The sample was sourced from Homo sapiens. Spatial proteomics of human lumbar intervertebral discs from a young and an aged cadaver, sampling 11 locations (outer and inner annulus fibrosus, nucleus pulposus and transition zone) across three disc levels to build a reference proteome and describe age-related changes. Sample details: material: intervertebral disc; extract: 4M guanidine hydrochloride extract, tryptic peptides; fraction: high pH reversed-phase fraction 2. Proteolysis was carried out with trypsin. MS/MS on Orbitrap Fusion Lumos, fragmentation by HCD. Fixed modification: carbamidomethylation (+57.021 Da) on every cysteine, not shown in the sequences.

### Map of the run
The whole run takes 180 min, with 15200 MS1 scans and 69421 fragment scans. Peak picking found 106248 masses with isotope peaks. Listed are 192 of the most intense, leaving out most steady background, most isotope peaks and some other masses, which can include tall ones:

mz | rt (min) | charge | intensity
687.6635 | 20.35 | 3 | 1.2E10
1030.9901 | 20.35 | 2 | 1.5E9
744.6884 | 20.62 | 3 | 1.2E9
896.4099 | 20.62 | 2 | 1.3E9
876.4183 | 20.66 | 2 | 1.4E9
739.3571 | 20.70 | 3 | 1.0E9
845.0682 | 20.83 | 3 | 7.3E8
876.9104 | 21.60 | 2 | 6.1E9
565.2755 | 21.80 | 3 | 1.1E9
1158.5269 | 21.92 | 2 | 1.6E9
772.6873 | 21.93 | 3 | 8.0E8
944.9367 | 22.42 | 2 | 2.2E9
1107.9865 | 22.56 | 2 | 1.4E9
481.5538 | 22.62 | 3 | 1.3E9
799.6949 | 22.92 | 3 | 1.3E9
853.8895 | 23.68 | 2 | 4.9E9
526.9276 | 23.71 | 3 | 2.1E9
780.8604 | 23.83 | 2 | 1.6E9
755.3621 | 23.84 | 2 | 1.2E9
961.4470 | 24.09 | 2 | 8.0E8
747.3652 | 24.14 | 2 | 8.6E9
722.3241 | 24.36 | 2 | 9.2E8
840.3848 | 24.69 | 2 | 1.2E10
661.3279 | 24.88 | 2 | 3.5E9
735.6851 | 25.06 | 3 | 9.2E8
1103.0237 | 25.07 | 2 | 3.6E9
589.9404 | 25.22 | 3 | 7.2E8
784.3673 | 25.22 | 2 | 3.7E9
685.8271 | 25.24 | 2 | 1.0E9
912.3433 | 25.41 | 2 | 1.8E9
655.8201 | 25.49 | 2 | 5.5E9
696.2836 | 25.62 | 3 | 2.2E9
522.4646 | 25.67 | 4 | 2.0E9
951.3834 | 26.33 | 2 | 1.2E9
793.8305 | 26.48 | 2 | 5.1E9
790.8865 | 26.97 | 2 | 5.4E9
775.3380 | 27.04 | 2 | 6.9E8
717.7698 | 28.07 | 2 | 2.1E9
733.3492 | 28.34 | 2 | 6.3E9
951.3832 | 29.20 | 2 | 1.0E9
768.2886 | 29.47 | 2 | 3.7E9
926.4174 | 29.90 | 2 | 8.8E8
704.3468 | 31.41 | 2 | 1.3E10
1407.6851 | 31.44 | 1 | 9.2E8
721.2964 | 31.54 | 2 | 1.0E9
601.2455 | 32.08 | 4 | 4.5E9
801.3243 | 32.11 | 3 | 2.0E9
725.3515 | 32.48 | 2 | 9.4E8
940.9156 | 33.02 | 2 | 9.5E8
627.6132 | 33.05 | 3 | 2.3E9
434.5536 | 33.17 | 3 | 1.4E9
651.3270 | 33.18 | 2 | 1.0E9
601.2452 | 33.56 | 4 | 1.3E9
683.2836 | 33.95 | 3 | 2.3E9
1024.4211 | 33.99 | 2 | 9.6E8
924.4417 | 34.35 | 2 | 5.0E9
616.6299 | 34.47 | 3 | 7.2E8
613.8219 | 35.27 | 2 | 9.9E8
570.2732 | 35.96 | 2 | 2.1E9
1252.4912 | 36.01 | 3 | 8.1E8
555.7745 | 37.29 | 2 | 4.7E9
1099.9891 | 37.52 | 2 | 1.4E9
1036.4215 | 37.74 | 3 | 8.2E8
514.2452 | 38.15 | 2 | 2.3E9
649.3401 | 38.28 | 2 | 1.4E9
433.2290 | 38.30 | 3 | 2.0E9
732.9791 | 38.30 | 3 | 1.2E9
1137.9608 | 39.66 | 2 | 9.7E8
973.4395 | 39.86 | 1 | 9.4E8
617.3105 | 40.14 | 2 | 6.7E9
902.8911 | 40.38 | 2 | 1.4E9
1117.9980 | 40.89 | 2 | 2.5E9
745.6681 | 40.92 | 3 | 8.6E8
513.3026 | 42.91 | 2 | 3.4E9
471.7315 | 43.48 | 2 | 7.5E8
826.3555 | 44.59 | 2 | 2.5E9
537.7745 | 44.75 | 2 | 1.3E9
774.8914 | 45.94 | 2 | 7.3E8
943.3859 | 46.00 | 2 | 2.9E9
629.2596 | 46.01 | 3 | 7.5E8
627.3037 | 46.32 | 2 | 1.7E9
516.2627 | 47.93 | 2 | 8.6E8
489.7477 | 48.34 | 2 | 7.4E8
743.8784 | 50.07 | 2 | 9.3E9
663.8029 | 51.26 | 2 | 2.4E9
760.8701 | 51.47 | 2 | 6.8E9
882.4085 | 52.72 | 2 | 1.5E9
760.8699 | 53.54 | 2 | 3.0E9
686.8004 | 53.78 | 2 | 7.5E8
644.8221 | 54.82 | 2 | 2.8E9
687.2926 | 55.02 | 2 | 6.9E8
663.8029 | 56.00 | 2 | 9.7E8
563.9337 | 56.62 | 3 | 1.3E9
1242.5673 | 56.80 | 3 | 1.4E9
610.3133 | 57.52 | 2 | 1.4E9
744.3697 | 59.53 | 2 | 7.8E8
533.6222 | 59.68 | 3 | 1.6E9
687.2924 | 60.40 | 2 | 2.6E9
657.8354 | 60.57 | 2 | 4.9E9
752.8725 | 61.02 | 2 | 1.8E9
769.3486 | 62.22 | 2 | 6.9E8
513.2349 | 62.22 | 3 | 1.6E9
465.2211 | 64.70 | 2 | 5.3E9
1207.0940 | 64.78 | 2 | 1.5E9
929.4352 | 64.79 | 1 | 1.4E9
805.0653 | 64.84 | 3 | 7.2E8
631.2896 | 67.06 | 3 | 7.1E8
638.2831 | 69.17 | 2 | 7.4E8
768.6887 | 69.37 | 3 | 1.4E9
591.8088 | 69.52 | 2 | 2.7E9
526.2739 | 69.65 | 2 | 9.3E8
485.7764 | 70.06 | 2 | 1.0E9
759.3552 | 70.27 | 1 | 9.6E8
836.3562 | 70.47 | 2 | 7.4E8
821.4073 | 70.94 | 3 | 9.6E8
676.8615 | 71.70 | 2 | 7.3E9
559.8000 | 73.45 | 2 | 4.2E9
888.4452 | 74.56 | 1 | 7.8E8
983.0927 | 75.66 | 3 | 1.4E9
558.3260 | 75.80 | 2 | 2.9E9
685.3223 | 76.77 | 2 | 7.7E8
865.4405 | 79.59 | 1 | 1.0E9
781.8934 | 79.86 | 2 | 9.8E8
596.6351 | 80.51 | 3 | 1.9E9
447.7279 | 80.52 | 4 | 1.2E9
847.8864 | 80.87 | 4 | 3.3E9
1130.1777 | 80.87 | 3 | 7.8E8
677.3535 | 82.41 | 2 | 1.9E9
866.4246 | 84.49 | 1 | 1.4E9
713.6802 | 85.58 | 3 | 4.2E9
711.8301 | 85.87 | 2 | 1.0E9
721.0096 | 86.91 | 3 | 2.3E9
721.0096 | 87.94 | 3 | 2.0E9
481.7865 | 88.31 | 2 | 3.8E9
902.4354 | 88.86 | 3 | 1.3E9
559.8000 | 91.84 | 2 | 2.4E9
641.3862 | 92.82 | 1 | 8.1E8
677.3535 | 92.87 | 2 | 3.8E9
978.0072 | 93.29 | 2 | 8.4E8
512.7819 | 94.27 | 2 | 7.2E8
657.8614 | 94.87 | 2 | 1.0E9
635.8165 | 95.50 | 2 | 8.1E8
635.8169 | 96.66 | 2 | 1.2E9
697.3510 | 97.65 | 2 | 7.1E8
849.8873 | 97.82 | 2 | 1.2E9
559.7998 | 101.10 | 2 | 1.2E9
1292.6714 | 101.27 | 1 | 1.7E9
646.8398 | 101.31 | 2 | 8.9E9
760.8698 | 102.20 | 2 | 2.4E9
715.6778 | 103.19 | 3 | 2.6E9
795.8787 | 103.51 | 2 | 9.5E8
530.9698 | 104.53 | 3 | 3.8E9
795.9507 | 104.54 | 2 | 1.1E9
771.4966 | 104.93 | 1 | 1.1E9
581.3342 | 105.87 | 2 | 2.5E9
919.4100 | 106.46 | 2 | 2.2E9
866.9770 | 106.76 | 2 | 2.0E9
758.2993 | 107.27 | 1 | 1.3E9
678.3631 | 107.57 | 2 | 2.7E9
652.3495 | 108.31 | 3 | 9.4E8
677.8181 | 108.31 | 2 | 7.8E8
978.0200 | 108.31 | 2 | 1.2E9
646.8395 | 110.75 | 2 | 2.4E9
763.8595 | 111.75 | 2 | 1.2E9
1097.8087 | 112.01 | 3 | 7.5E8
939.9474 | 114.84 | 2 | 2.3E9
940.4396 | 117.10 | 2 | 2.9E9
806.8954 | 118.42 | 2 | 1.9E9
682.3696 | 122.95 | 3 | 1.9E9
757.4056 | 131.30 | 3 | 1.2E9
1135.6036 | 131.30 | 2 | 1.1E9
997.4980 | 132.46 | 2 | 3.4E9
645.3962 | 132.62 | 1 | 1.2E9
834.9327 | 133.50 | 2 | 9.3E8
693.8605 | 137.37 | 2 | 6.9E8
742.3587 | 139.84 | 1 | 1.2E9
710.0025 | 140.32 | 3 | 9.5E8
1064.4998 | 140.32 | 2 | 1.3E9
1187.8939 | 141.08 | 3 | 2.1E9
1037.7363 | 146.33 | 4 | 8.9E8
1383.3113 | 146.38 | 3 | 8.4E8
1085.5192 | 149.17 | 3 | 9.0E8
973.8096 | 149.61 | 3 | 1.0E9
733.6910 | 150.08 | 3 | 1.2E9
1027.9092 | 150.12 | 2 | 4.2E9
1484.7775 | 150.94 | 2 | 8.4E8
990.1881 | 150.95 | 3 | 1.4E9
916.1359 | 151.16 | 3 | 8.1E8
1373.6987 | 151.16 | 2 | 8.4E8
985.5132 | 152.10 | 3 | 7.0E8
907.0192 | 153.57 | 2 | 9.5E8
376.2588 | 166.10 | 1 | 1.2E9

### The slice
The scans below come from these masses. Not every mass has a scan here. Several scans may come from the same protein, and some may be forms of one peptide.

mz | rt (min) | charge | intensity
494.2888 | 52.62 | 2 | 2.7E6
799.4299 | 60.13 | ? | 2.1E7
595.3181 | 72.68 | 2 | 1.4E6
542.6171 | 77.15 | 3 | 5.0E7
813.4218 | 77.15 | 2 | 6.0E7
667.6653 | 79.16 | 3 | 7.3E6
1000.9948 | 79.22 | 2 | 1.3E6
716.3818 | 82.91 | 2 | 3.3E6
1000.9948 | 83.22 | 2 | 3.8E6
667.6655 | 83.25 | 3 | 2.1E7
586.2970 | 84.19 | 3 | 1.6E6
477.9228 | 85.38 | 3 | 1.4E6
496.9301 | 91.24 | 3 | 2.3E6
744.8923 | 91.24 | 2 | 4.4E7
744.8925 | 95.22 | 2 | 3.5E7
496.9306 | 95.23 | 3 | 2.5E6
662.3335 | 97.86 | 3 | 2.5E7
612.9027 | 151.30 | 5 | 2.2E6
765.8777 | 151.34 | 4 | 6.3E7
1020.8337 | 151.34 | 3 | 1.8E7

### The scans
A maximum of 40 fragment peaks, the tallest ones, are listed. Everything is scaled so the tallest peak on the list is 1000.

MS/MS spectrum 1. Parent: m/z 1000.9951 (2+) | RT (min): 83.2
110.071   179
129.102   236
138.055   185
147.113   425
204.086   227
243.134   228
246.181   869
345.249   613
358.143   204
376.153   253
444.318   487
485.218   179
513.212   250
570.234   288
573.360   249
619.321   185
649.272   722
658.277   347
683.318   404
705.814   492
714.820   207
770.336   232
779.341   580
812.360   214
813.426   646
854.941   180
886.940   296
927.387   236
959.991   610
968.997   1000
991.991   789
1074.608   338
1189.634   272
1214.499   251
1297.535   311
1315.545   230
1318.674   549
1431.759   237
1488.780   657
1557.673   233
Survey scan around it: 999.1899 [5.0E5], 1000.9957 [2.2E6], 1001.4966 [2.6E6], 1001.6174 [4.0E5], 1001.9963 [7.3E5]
Best hit: EVM[Oxidation]HGIEDSEATLEVVVK [0.99]
From: Aggrecan core protein (ACAN, P16112)
Identified fragments: 969.00 prec-CH4SO^2, 246.18 y2, 991.99 prec-H2O^2, 649.27 b12-H2O^2, 1488.78 y14, 813.43 y15^2, 345.25 y3, 779.34 b14^2, 1318.67 y12, 705.81 b13-H2O^2, 444.32 y4, 147.11 y1, 683.32 b6, 658.28 b12^2, 1074.61 y10, 1297.54 b12-H2O, 886.94 y16^2, 570.23 b5, 1189.63 y11, 376.15 b3, 1214.50 b11, 513.21 b4, 573.36 y5, 1431.76 y13, 927.39 b8, 129.10 y1-H2O, 1557.67 b14, 770.34 b14-H2O^2, 1315.55 b12, 243.13 int(IE), 812.36 b7, 714.82 b13^2, 358.14 b3-H2O, 619.32 b6-CH4SO, 854.94 y16-CH4SO^2, 485.22 a4, 110.07 imm(H)

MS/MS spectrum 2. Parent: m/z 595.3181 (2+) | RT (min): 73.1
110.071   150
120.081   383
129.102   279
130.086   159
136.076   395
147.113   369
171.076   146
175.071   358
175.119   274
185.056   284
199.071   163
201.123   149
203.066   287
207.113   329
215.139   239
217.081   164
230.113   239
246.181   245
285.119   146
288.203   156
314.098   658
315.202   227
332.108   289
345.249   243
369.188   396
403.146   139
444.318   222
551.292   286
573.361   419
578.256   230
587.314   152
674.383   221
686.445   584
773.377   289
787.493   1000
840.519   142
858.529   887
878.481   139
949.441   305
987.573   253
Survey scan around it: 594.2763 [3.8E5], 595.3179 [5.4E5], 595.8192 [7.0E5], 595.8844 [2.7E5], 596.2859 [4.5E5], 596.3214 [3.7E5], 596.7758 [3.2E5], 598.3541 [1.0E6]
Compared with scan 1, the neutral mass is about 811.35 Da lighter. Shared peaks include that scan's y1, y2, y3, y4 and y5. Shifted by that mass: scan 1's b11 to 403.15 (b4 here).
Best hit: DSEATLEVVVK [0.99]
From: Aggrecan core protein (ACAN, P16112)
Identified fragments: 787.49 y7, 858.53 y8, 314.10 b3-H2O, 686.45 y6, 573.36 y5, 147.11 y1, 175.07 a2, 332.11 b3, 203.07 b2, 185.06 b2-H2O, 129.10 y1-H2O, 987.57 y9, 246.18 y2, 345.25 y3, 215.14 int(TL), 444.32 y4, 217.08 int(SE), 199.07 int(SE-H2O), 130.09 y1-NH3, 840.52 y8-H2O, 403.15 b4

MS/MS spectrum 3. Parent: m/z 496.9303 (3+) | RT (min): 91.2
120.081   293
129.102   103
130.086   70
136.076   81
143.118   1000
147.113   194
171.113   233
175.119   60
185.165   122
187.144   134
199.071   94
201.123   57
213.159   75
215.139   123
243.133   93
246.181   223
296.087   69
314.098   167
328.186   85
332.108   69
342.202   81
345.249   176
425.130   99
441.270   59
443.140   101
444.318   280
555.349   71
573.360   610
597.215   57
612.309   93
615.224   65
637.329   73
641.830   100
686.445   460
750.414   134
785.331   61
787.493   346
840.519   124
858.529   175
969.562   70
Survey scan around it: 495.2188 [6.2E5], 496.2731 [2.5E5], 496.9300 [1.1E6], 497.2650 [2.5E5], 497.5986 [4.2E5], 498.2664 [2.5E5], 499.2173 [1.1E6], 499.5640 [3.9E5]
Relative to scan 2, this peptide measures about 299.15 Da heavier. Shared peaks include scan 2's y1, y2, y3, y4, y5, y6, y7 and y8.
Best hit: GIEDSEATLEVVVK [0.99]
From: Aggrecan core protein (ACAN, P16112)
Identified fragments: 143.12 a2, 573.36 y5, 686.45 y6, 787.49 y7, 444.32 y4, 171.11 b2, 246.18 y2, 147.11 y1, 345.25 y3, 858.53 y8, 314.10 int(EDS-H2O), 187.14 int(TL-CO), 840.52 y8-H2O, 215.14 int(TL), 129.10 y1-H2O, 243.13 int(IE), 328.19 int(EVV), 342.20 int(LEV), 555.35 y5-H2O, 130.09 y1-NH3, 969.56 y9-H2O, 332.11 int(EDS), 785.33 b8-H2O, 441.27 int(LEVV)

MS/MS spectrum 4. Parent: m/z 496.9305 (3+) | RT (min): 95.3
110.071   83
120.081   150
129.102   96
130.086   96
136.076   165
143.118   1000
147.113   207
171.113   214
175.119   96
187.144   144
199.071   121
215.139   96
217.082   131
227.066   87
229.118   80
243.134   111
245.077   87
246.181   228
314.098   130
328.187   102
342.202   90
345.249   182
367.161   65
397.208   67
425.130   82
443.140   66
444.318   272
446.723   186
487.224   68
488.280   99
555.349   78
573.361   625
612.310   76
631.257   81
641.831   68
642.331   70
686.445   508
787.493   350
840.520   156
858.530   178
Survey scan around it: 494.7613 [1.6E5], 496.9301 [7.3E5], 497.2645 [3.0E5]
The same precursor as scan 3, but 4 min later. Recurring here: that scan's y1, y2, y3, y4, y5, y6, y7 and y8.
Best hit: GIEDSEATLEVVVK [0.99]
From: Aggrecan core protein (ACAN, P16112)
Identified fragments: 143.12 a2, 573.36 y5, 686.45 y6, 787.49 y7, 444.32 y4, 246.18 y2, 171.11 b2, 147.11 y1, 345.25 y3, 858.53 y8, 840.52 y8-H2O, 187.14 int(TL-CO), 217.08 int(SE), 199.07 int(SE-H2O), 243.13 int(IE), 328.19 int(EVV), 215.14 int(TL), 129.10 y1-H2O, 130.09 y1-NH3, 342.20 int(LEV), 227.07 int(ED-H2O), 245.08 int(ED), 631.26 b6, 229.12 int(EV), 555.35 y5-H2O

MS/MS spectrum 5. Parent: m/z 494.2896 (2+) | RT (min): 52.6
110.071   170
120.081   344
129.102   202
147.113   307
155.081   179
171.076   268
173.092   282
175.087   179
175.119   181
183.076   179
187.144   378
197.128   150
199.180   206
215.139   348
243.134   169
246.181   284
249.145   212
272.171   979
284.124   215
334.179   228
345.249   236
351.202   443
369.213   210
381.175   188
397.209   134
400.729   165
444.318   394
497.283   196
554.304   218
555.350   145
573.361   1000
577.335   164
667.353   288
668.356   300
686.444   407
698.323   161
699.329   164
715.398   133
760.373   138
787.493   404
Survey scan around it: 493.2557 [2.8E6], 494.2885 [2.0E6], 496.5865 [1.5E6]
Relative to scan 2, the neutral mass is about 202.06 Da lighter. Recurring here: scan 2's y1, y2, y3, y4, y5, y6 and y7.
Best hit: EATLEVVVK [0.99]
From: Aggrecan core protein (ACAN, P16112)
Identified fragments: 573.36 y5, 686.44 y6, 787.49 y7, 444.32 y4, 147.11 y1, 246.18 y2, 173.09 a2, 345.25 y3, 284.12 b3-H2O, 129.10 y1-H2O, 183.08 b2-H2O, 555.35 y5-H2O, 397.21 b4-H2O

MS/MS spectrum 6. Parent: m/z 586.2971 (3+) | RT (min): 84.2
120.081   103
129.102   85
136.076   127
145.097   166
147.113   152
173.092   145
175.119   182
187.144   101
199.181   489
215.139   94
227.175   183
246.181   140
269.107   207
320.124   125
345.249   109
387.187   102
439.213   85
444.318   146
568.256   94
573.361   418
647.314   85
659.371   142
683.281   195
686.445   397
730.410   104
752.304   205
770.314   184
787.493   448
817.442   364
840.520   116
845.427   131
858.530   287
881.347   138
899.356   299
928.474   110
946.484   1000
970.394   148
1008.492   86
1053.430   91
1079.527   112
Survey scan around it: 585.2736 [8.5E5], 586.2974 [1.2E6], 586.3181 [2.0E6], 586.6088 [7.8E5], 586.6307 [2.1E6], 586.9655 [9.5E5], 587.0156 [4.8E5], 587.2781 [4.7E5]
Compared with scan 4, the neutral mass is about 268.10 Da heavier. Recurring here: scan 4's y1, y2, y3, y4, y5, y6, y7 and y8. Shifted by that mass: that scan's b2 to 439.21 (b4 here), b6 to 899.36 (b8 here).
Best hit: MHGIEDSEATLEVVVK [0.99]
From: Aggrecan core protein (ACAN, P16112)
Identified fragments: 787.49 y7, 573.36 y5, 686.45 y6, 899.36 b8, 858.53 y8, 269.11 b2, 752.30 b7-H2O, 683.28 b6, 770.31 b7, 145.10 int(AT-CO), 147.11 y1, 970.39 b9, 444.32 y4, 173.09 int(AT), 246.18 y2, 881.35 b8-H2O, 840.52 y8-H2O, 345.25 y3, 187.14 int(TL-CO), 568.26 b5, 215.14 int(TL), 1053.43 b10-H2O, 129.10 y1-H2O, 439.21 b4

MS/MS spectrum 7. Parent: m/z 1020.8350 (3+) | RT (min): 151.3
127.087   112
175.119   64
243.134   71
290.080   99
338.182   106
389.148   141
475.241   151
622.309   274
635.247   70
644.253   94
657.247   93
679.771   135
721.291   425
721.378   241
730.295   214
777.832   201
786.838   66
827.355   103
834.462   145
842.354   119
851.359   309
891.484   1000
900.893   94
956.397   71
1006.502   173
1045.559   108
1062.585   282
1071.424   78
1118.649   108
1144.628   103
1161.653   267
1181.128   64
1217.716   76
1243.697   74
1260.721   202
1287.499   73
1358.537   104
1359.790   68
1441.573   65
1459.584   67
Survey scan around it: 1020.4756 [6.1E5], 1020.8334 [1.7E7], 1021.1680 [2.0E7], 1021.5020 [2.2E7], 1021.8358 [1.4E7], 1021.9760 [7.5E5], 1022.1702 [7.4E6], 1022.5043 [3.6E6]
Best hit: CEVMHGIEDSEATLEVVVK[Carbamyl]GIVFHYR [0.90]
From: Aggrecan core protein (ACAN, P16112)
Identified fragments: 891.48 y7, 721.29 b13-H2O^2, 851.36 b15^2, 1062.59 y8, 622.31 y4, 1161.65 y9, 721.38 y5, 730.30 b13^2, 1260.72 y10, 777.83 b14-H2O^2, 475.24 y3, 834.46 y6, 389.15 b3, 679.77 b12^2, 842.35 b15-H2O^2, 1045.56 y8-NH3, 338.18 y2, 1358.54 b12, 827.36 b7, 1144.63 y9-NH3, 290.08 b2, 900.89 b16^2, 644.25 b11^2, 657.25 b5, 1071.42 b9, 1243.70 y10-NH3, 1287.50 b11, 243.13 int(IE), 956.40 b8, 635.25 b11-H2O^2, 1359.79 y11, 1459.58 b13, 786.84 b14^2, 1441.57 b13-H2O, 175.12 y1

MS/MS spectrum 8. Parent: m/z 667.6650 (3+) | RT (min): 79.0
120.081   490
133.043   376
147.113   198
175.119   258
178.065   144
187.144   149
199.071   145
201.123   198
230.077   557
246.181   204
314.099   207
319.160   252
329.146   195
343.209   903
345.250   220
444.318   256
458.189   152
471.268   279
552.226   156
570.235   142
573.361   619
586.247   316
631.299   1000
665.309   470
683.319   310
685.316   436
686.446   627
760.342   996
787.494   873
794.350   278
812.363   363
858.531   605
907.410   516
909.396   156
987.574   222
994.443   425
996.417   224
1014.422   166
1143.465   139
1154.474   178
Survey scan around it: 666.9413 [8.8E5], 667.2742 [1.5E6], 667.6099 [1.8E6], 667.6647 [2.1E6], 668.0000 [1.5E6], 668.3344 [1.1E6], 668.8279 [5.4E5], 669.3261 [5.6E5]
Same neutral mass as scan 1, in a different charge state, but 4 min earlier. The peaks in common include that scan's b5, b6, b7, y1, y2, y3, y4 and y5.
Best hit: EVM[Oxidation]HGIEDSEATLEVVVK [0.95]
From: Aggrecan core protein (ACAN, P16112)
Identified fragments: 787.49 y7, 686.45 y6, 573.36 y5, 858.53 y8, 665.31 b6-H2O, 812.36 b7, 683.32 b6, 794.35 b7-H2O, 444.32 y4, 996.42 b9-H2O, 987.57 y9, 345.25 y3, 246.18 y2, 147.11 y1, 201.12 a2, 1014.42 b9, 552.23 b5-H2O, 570.24 b5, 1143.47 b10

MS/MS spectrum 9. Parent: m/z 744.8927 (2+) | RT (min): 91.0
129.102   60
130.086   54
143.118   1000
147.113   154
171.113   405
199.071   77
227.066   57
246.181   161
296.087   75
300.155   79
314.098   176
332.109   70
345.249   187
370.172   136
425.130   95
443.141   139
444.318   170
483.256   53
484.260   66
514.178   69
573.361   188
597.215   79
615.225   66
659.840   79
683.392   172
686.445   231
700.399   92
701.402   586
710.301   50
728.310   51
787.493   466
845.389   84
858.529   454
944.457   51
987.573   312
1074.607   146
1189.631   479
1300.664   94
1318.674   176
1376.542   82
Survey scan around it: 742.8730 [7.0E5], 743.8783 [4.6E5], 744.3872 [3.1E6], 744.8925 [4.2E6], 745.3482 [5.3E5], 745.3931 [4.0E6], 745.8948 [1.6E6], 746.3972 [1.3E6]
The same neutral mass as scan 4, in a different charge state, but 4 min earlier. Recurring here: scan 4's y1, y2, y3, y4, y5, y6, y7 and y8.
Best hit: GIEDSEATLEVVVK [0.99]
From: Aggrecan core protein (ACAN, P16112)
Identified fragments: 143.12 a2, 1189.63 y11, 787.49 y7, 858.53 y8, 171.11 b2, 987.57 y9, 686.45 y6, 573.36 y5, 345.25 y3, 314.10 int(EDS-H2O), 1318.67 y12, 444.32 y4, 246.18 y2, 147.11 y1, 1074.61 y10, 1300.66 y12-H2O, 300.16 b3, 659.84 y12^2, 332.11 int(EDS), 129.10 y1-H2O, 130.09 y1-NH3

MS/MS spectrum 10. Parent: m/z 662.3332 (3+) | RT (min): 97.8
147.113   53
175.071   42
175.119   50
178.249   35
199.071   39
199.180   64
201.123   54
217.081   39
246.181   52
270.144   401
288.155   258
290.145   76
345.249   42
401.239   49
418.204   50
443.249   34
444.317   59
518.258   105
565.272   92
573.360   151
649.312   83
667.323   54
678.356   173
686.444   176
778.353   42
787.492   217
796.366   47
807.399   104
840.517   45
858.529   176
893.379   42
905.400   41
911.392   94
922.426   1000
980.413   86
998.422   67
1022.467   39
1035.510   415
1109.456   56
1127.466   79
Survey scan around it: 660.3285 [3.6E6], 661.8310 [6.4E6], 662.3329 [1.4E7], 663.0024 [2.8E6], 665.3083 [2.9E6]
Relative to scan 8, this peptide measures about 16.00 Da lighter. Recurring here: scan 8's y1, y2, y3, y4, y5, y6, y7 and y8. Shifted by that mass: scan 8's b6 to 667.32, b7 to 796.37, b9 to 998.42, b10 to 1127.47.
Best hit: EVMHGIEDSEATLEVVVK [0.99]
From: Aggrecan core protein (ACAN, P16112)
Identified fragments: 787.49 y7, 686.44 y6, 858.53 y8, 573.36 y5, 911.39 b8, 980.41 b9-H2O, 649.31 b6-H2O, 1127.47 b10, 998.42 b9, 444.32 y4, 1109.46 b10-H2O, 667.32 b6, 201.12 a2, 147.11 y1, 246.18 y2, 796.37 b7, 840.52 y8-H2O, 893.38 b8-H2O, 778.35 b7-H2O, 345.25 y3, 443.25 int(TLEV)

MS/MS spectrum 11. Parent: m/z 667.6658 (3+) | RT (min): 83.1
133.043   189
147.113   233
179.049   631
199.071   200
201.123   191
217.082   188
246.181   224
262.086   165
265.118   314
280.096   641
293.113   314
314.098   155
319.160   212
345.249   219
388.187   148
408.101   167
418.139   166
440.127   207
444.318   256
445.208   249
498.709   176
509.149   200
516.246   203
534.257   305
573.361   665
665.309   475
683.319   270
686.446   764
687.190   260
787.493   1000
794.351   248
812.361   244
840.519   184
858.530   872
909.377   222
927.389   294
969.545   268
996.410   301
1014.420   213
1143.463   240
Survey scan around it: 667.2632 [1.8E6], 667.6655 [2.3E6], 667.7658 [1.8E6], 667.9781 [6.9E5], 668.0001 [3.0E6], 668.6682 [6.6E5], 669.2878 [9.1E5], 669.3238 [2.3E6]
Same neutral mass as scan 1, in a different charge state and at about the same time. Shared peaks include that scan's b6, b7, b8, y1, y2, y3, y4 and y5.
Best hit: EVM[Oxidation]HGIEDSEATLEVVVK [0.95]
From: Aggrecan core protein (ACAN, P16112)
Identified fragments: 787.49 y7, 858.53 y8, 686.45 y6, 573.36 y5, 665.31 b6-H2O, 996.41 b9-H2O, 927.39 b8, 683.32 b6, 444.32 y4, 794.35 b7-H2O, 812.36 b7, 1143.46 b10, 147.11 y1, 246.18 y2, 909.38 b8-H2O, 345.25 y3, 1014.42 b9, 199.07 int(SE-H2O), 201.12 a2, 217.08 int(SE), 840.52 y8-H2O, 498.71 b9-H2O^2

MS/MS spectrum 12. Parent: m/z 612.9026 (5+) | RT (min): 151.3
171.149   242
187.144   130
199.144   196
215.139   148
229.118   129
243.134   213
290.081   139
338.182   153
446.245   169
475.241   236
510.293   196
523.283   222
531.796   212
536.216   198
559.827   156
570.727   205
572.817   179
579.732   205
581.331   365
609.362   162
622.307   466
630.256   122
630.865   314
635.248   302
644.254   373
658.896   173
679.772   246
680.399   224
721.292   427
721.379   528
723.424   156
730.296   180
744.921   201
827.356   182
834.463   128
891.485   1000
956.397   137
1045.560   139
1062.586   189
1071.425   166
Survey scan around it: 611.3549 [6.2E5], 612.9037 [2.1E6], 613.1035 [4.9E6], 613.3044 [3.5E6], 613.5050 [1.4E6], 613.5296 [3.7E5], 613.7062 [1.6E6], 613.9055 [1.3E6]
Same neutral mass as scan 7, at another charge and at about the same time. Recurring here: scan 7's b13^2, y2, y3, y4, y5, y6, y7 and y8.
Best hit: CEVMHGIEDSEATLEVVVK[Carbamyl]GIVFHYR [0.90]
From: Aggrecan core protein (ACAN, P16112)
Identified fragments: 891.49 y7, 721.38 y5, 622.31 y4, 721.29 b13-H2O^2, 644.25 b11^2, 581.33 y9^2, 630.87 y10^2, 635.25 b11-H2O^2, 679.77 b12^2, 171.15 int(VV-CO), 475.24 y3, 680.40 y11^2, 523.28 y8-NH3^2, 243.13 int(IE), 531.80 y8^2, 579.73 b10^2, 570.73 b10-H2O^2, 744.92 y12^2, 536.22 b9^2, 199.14 int(VV), 1062.59 y8, 827.36 b7, 730.30 b13^2, 572.82 y9-NH3^2, 446.25 y7^2, 1071.43 b9, 338.18 y2, 215.14 int(TL), 1045.56 y8-NH3, 290.08 b2, 956.40 b8, 187.14 int(TL-CO), 229.12 int(EV), 834.46 y6

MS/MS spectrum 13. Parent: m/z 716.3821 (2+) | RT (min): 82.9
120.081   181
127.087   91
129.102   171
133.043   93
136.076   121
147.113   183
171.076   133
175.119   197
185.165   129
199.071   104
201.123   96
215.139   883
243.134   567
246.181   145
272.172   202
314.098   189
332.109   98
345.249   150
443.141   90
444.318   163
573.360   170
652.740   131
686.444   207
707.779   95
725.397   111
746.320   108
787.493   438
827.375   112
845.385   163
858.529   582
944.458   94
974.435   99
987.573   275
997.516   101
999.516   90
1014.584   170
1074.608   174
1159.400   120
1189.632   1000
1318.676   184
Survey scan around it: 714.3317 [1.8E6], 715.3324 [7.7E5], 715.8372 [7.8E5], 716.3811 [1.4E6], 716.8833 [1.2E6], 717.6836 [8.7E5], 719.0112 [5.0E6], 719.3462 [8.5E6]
Compared with scan 3, the neutral mass is about 57.02 Da lighter. Recurring here: scan 3's y1, y2, y3, y4, y5, y6, y7 and y8.
Best hit: IEDSEATLEVVVK [0.99]
From: Aggrecan core protein (ACAN, P16112)
Identified fragments: 1189.63 y11, 215.14 a2, 858.53 y8, 243.13 b2, 787.49 y7, 987.57 y9, 686.44 y6, 314.10 int(EDS-H2O), 1318.68 y12, 147.11 y1, 1074.61 y10, 129.10 y1-H2O, 573.36 y5, 444.32 y4, 345.25 y3, 246.18 y2, 746.32 b7, 332.11 int(EDS)

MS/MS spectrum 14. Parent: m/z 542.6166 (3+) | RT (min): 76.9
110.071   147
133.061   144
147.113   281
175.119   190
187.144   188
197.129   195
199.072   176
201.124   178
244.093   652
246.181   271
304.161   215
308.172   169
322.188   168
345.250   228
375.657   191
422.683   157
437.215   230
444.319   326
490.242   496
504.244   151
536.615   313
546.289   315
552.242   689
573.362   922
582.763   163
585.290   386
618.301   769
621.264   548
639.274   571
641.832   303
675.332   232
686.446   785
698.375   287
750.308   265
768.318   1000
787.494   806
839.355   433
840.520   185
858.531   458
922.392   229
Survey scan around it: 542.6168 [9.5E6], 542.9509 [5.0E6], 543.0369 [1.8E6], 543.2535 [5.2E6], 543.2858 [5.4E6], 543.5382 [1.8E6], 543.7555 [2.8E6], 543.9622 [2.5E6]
Relative to scan 6, the neutral mass is about 131.04 Da lighter. Recurring here: scan 6's y1, y2, y3, y4, y5, y6, y7 and y8. Shifted by that mass: that scan's b4 to 308.17 (b3 here), b5 to 437.22 (b4 here), b6 to 552.24 (b5 here), b7 to 639.27 (b6 here), b8 to 768.32 (b7 here).
Best hit: HGIEDSEATLEVVVK [0.99]
From: Aggrecan core protein (ACAN, P16112)
Identified fragments: 768.32 b7, 573.36 y5, 787.49 y7, 686.45 y6, 552.24 b5, 639.27 b6, 621.26 b6-H2O, 858.53 y8, 839.36 b8, 444.32 y4, 536.62 prec-H2O^3, 147.11 y1, 246.18 y2, 750.31 b7-H2O, 437.22 b4, 922.39 b9-H2O, 345.25 y3, 375.66 b7-H2O^2, 840.52 y8-H2O, 308.17 b3, 582.76 b11-H2O^2, 110.07 imm(H)

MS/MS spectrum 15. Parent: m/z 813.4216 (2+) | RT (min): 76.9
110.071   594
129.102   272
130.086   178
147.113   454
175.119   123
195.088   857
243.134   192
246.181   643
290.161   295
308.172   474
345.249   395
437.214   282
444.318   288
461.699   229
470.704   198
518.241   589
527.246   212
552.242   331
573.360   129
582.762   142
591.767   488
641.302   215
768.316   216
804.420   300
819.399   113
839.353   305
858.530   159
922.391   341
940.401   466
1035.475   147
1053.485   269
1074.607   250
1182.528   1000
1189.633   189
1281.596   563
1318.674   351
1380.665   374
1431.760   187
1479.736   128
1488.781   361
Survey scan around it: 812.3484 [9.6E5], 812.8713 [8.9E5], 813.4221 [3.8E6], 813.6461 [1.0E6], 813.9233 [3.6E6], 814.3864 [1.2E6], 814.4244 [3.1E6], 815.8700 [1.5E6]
Same neutral mass as scan 14, at another charge and at about the same time. The peaks in common include scan 14's b7, b8, y1, y2, y3, y4, y5 and y8.
Best hit: HGIEDSEATLEVVVK [0.99]
From: Aggrecan core protein (ACAN, P16112)
Identified fragments: 1182.53 b11, 195.09 b2, 246.18 y2, 110.07 imm(H), 518.24 b10-H2O^2, 1281.60 b12, 591.77 b11^2, 308.17 b3, 940.40 b9, 147.11 y1, 345.25 y3, 1380.67 b13, 1488.78 y14, 1318.67 y12, 922.39 b9-H2O, 552.24 b5, 839.35 b8, 804.42 prec-H2O^2, 290.16 b3-H2O, 444.32 y4, 437.21 b4, 129.10 y1-H2O, 1053.49 b10, 1074.61 y10, 461.70 b9-H2O^2, 768.32 b7, 641.30 b12^2, 527.25 b10^2, 470.70 b9^2, 243.13 int(IE), 1189.63 y11, 1431.76 y13, 130.09 y1-NH3, 858.53 y8, 1035.48 b10-H2O, 582.76 b11-H2O^2, 573.36 y5, 1479.74 b14

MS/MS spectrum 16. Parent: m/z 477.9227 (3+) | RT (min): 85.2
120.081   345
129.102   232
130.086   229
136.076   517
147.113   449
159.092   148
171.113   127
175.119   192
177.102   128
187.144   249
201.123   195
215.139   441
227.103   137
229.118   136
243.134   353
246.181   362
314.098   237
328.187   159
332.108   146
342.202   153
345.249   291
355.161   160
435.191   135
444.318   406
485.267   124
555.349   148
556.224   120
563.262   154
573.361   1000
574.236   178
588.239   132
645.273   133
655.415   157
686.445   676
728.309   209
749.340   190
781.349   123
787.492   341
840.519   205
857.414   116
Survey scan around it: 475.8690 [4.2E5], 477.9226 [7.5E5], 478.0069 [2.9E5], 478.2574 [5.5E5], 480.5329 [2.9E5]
Same neutral mass as scan 13, in a different charge state, but 2 min later. Recurring here: scan 13's b2, y1, y2, y3, y4, y5, y6 and y7.
Best hit: IEDSEATLEVVVK [0.99]
From: Aggrecan core protein (ACAN, P16112)
Identified fragments: 573.36 y5, 686.45 y6, 147.11 y1, 215.14 a2, 444.32 y4, 246.18 y2, 243.13 b2, 787.49 y7, 345.25 y3, 314.10 int(EDS-H2O), 129.10 y1-H2O, 130.09 y1-NH3, 728.31 b7-H2O, 840.52 y8-H2O, 201.12 int(EV-CO), 574.24 b5, 328.19 int(EVV), 342.20 int(LEV), 555.35 y5-H2O, 332.11 int(EDS), 229.12 int(EV), 645.27 b6, 556.22 b5-H2O

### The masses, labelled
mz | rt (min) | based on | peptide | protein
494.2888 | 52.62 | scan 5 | EATLEVVVK | ACAN
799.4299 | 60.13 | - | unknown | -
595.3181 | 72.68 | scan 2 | DSEATLEVVVK | ACAN
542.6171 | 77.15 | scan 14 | HGIEDSEATLEVVVK | ACAN
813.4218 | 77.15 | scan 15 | HGIEDSEATLEVVVK | ACAN
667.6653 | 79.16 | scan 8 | EVM[Oxidation]HGIEDSEATLEVVVK | ACAN
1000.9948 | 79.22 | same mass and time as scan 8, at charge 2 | EVM[Oxidation]HGIEDSEATLEVVVK | ACAN
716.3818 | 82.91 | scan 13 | IEDSEATLEVVVK | ACAN
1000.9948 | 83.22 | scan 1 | EVM[Oxidation]HGIEDSEATLEVVVK | ACAN
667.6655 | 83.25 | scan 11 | EVM[Oxidation]HGIEDSEATLEVVVK | ACAN
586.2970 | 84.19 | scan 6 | MHGIEDSEATLEVVVK | ACAN
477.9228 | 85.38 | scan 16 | IEDSEATLEVVVK | ACAN
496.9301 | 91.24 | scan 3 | GIEDSEATLEVVVK | ACAN
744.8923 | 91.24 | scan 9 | GIEDSEATLEVVVK | ACAN
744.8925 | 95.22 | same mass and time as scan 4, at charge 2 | GIEDSEATLEVVVK | ACAN
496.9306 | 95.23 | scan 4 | GIEDSEATLEVVVK | ACAN
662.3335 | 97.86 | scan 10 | EVMHGIEDSEATLEVVVK | ACAN
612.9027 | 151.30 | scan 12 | CEVMHGIEDSEATLEVVVK[Carbamyl]GIVFHYR | ACAN
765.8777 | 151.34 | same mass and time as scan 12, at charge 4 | CEVMHGIEDSEATLEVVVK[Carbamyl]GIVFHYR | ACAN
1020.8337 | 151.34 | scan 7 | CEVMHGIEDSEATLEVVVK[Carbamyl]GIVFHYR | ACAN

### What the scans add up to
- Scans 1, 2, 3, 4, 5, 6, 7, 8, 9, 10, 11, 12, 13, 14, 15 and 16: 8 peptides of Aggrecan core protein (ACAN, P16112). These scans cover residues 133-158 of its 2530 residues.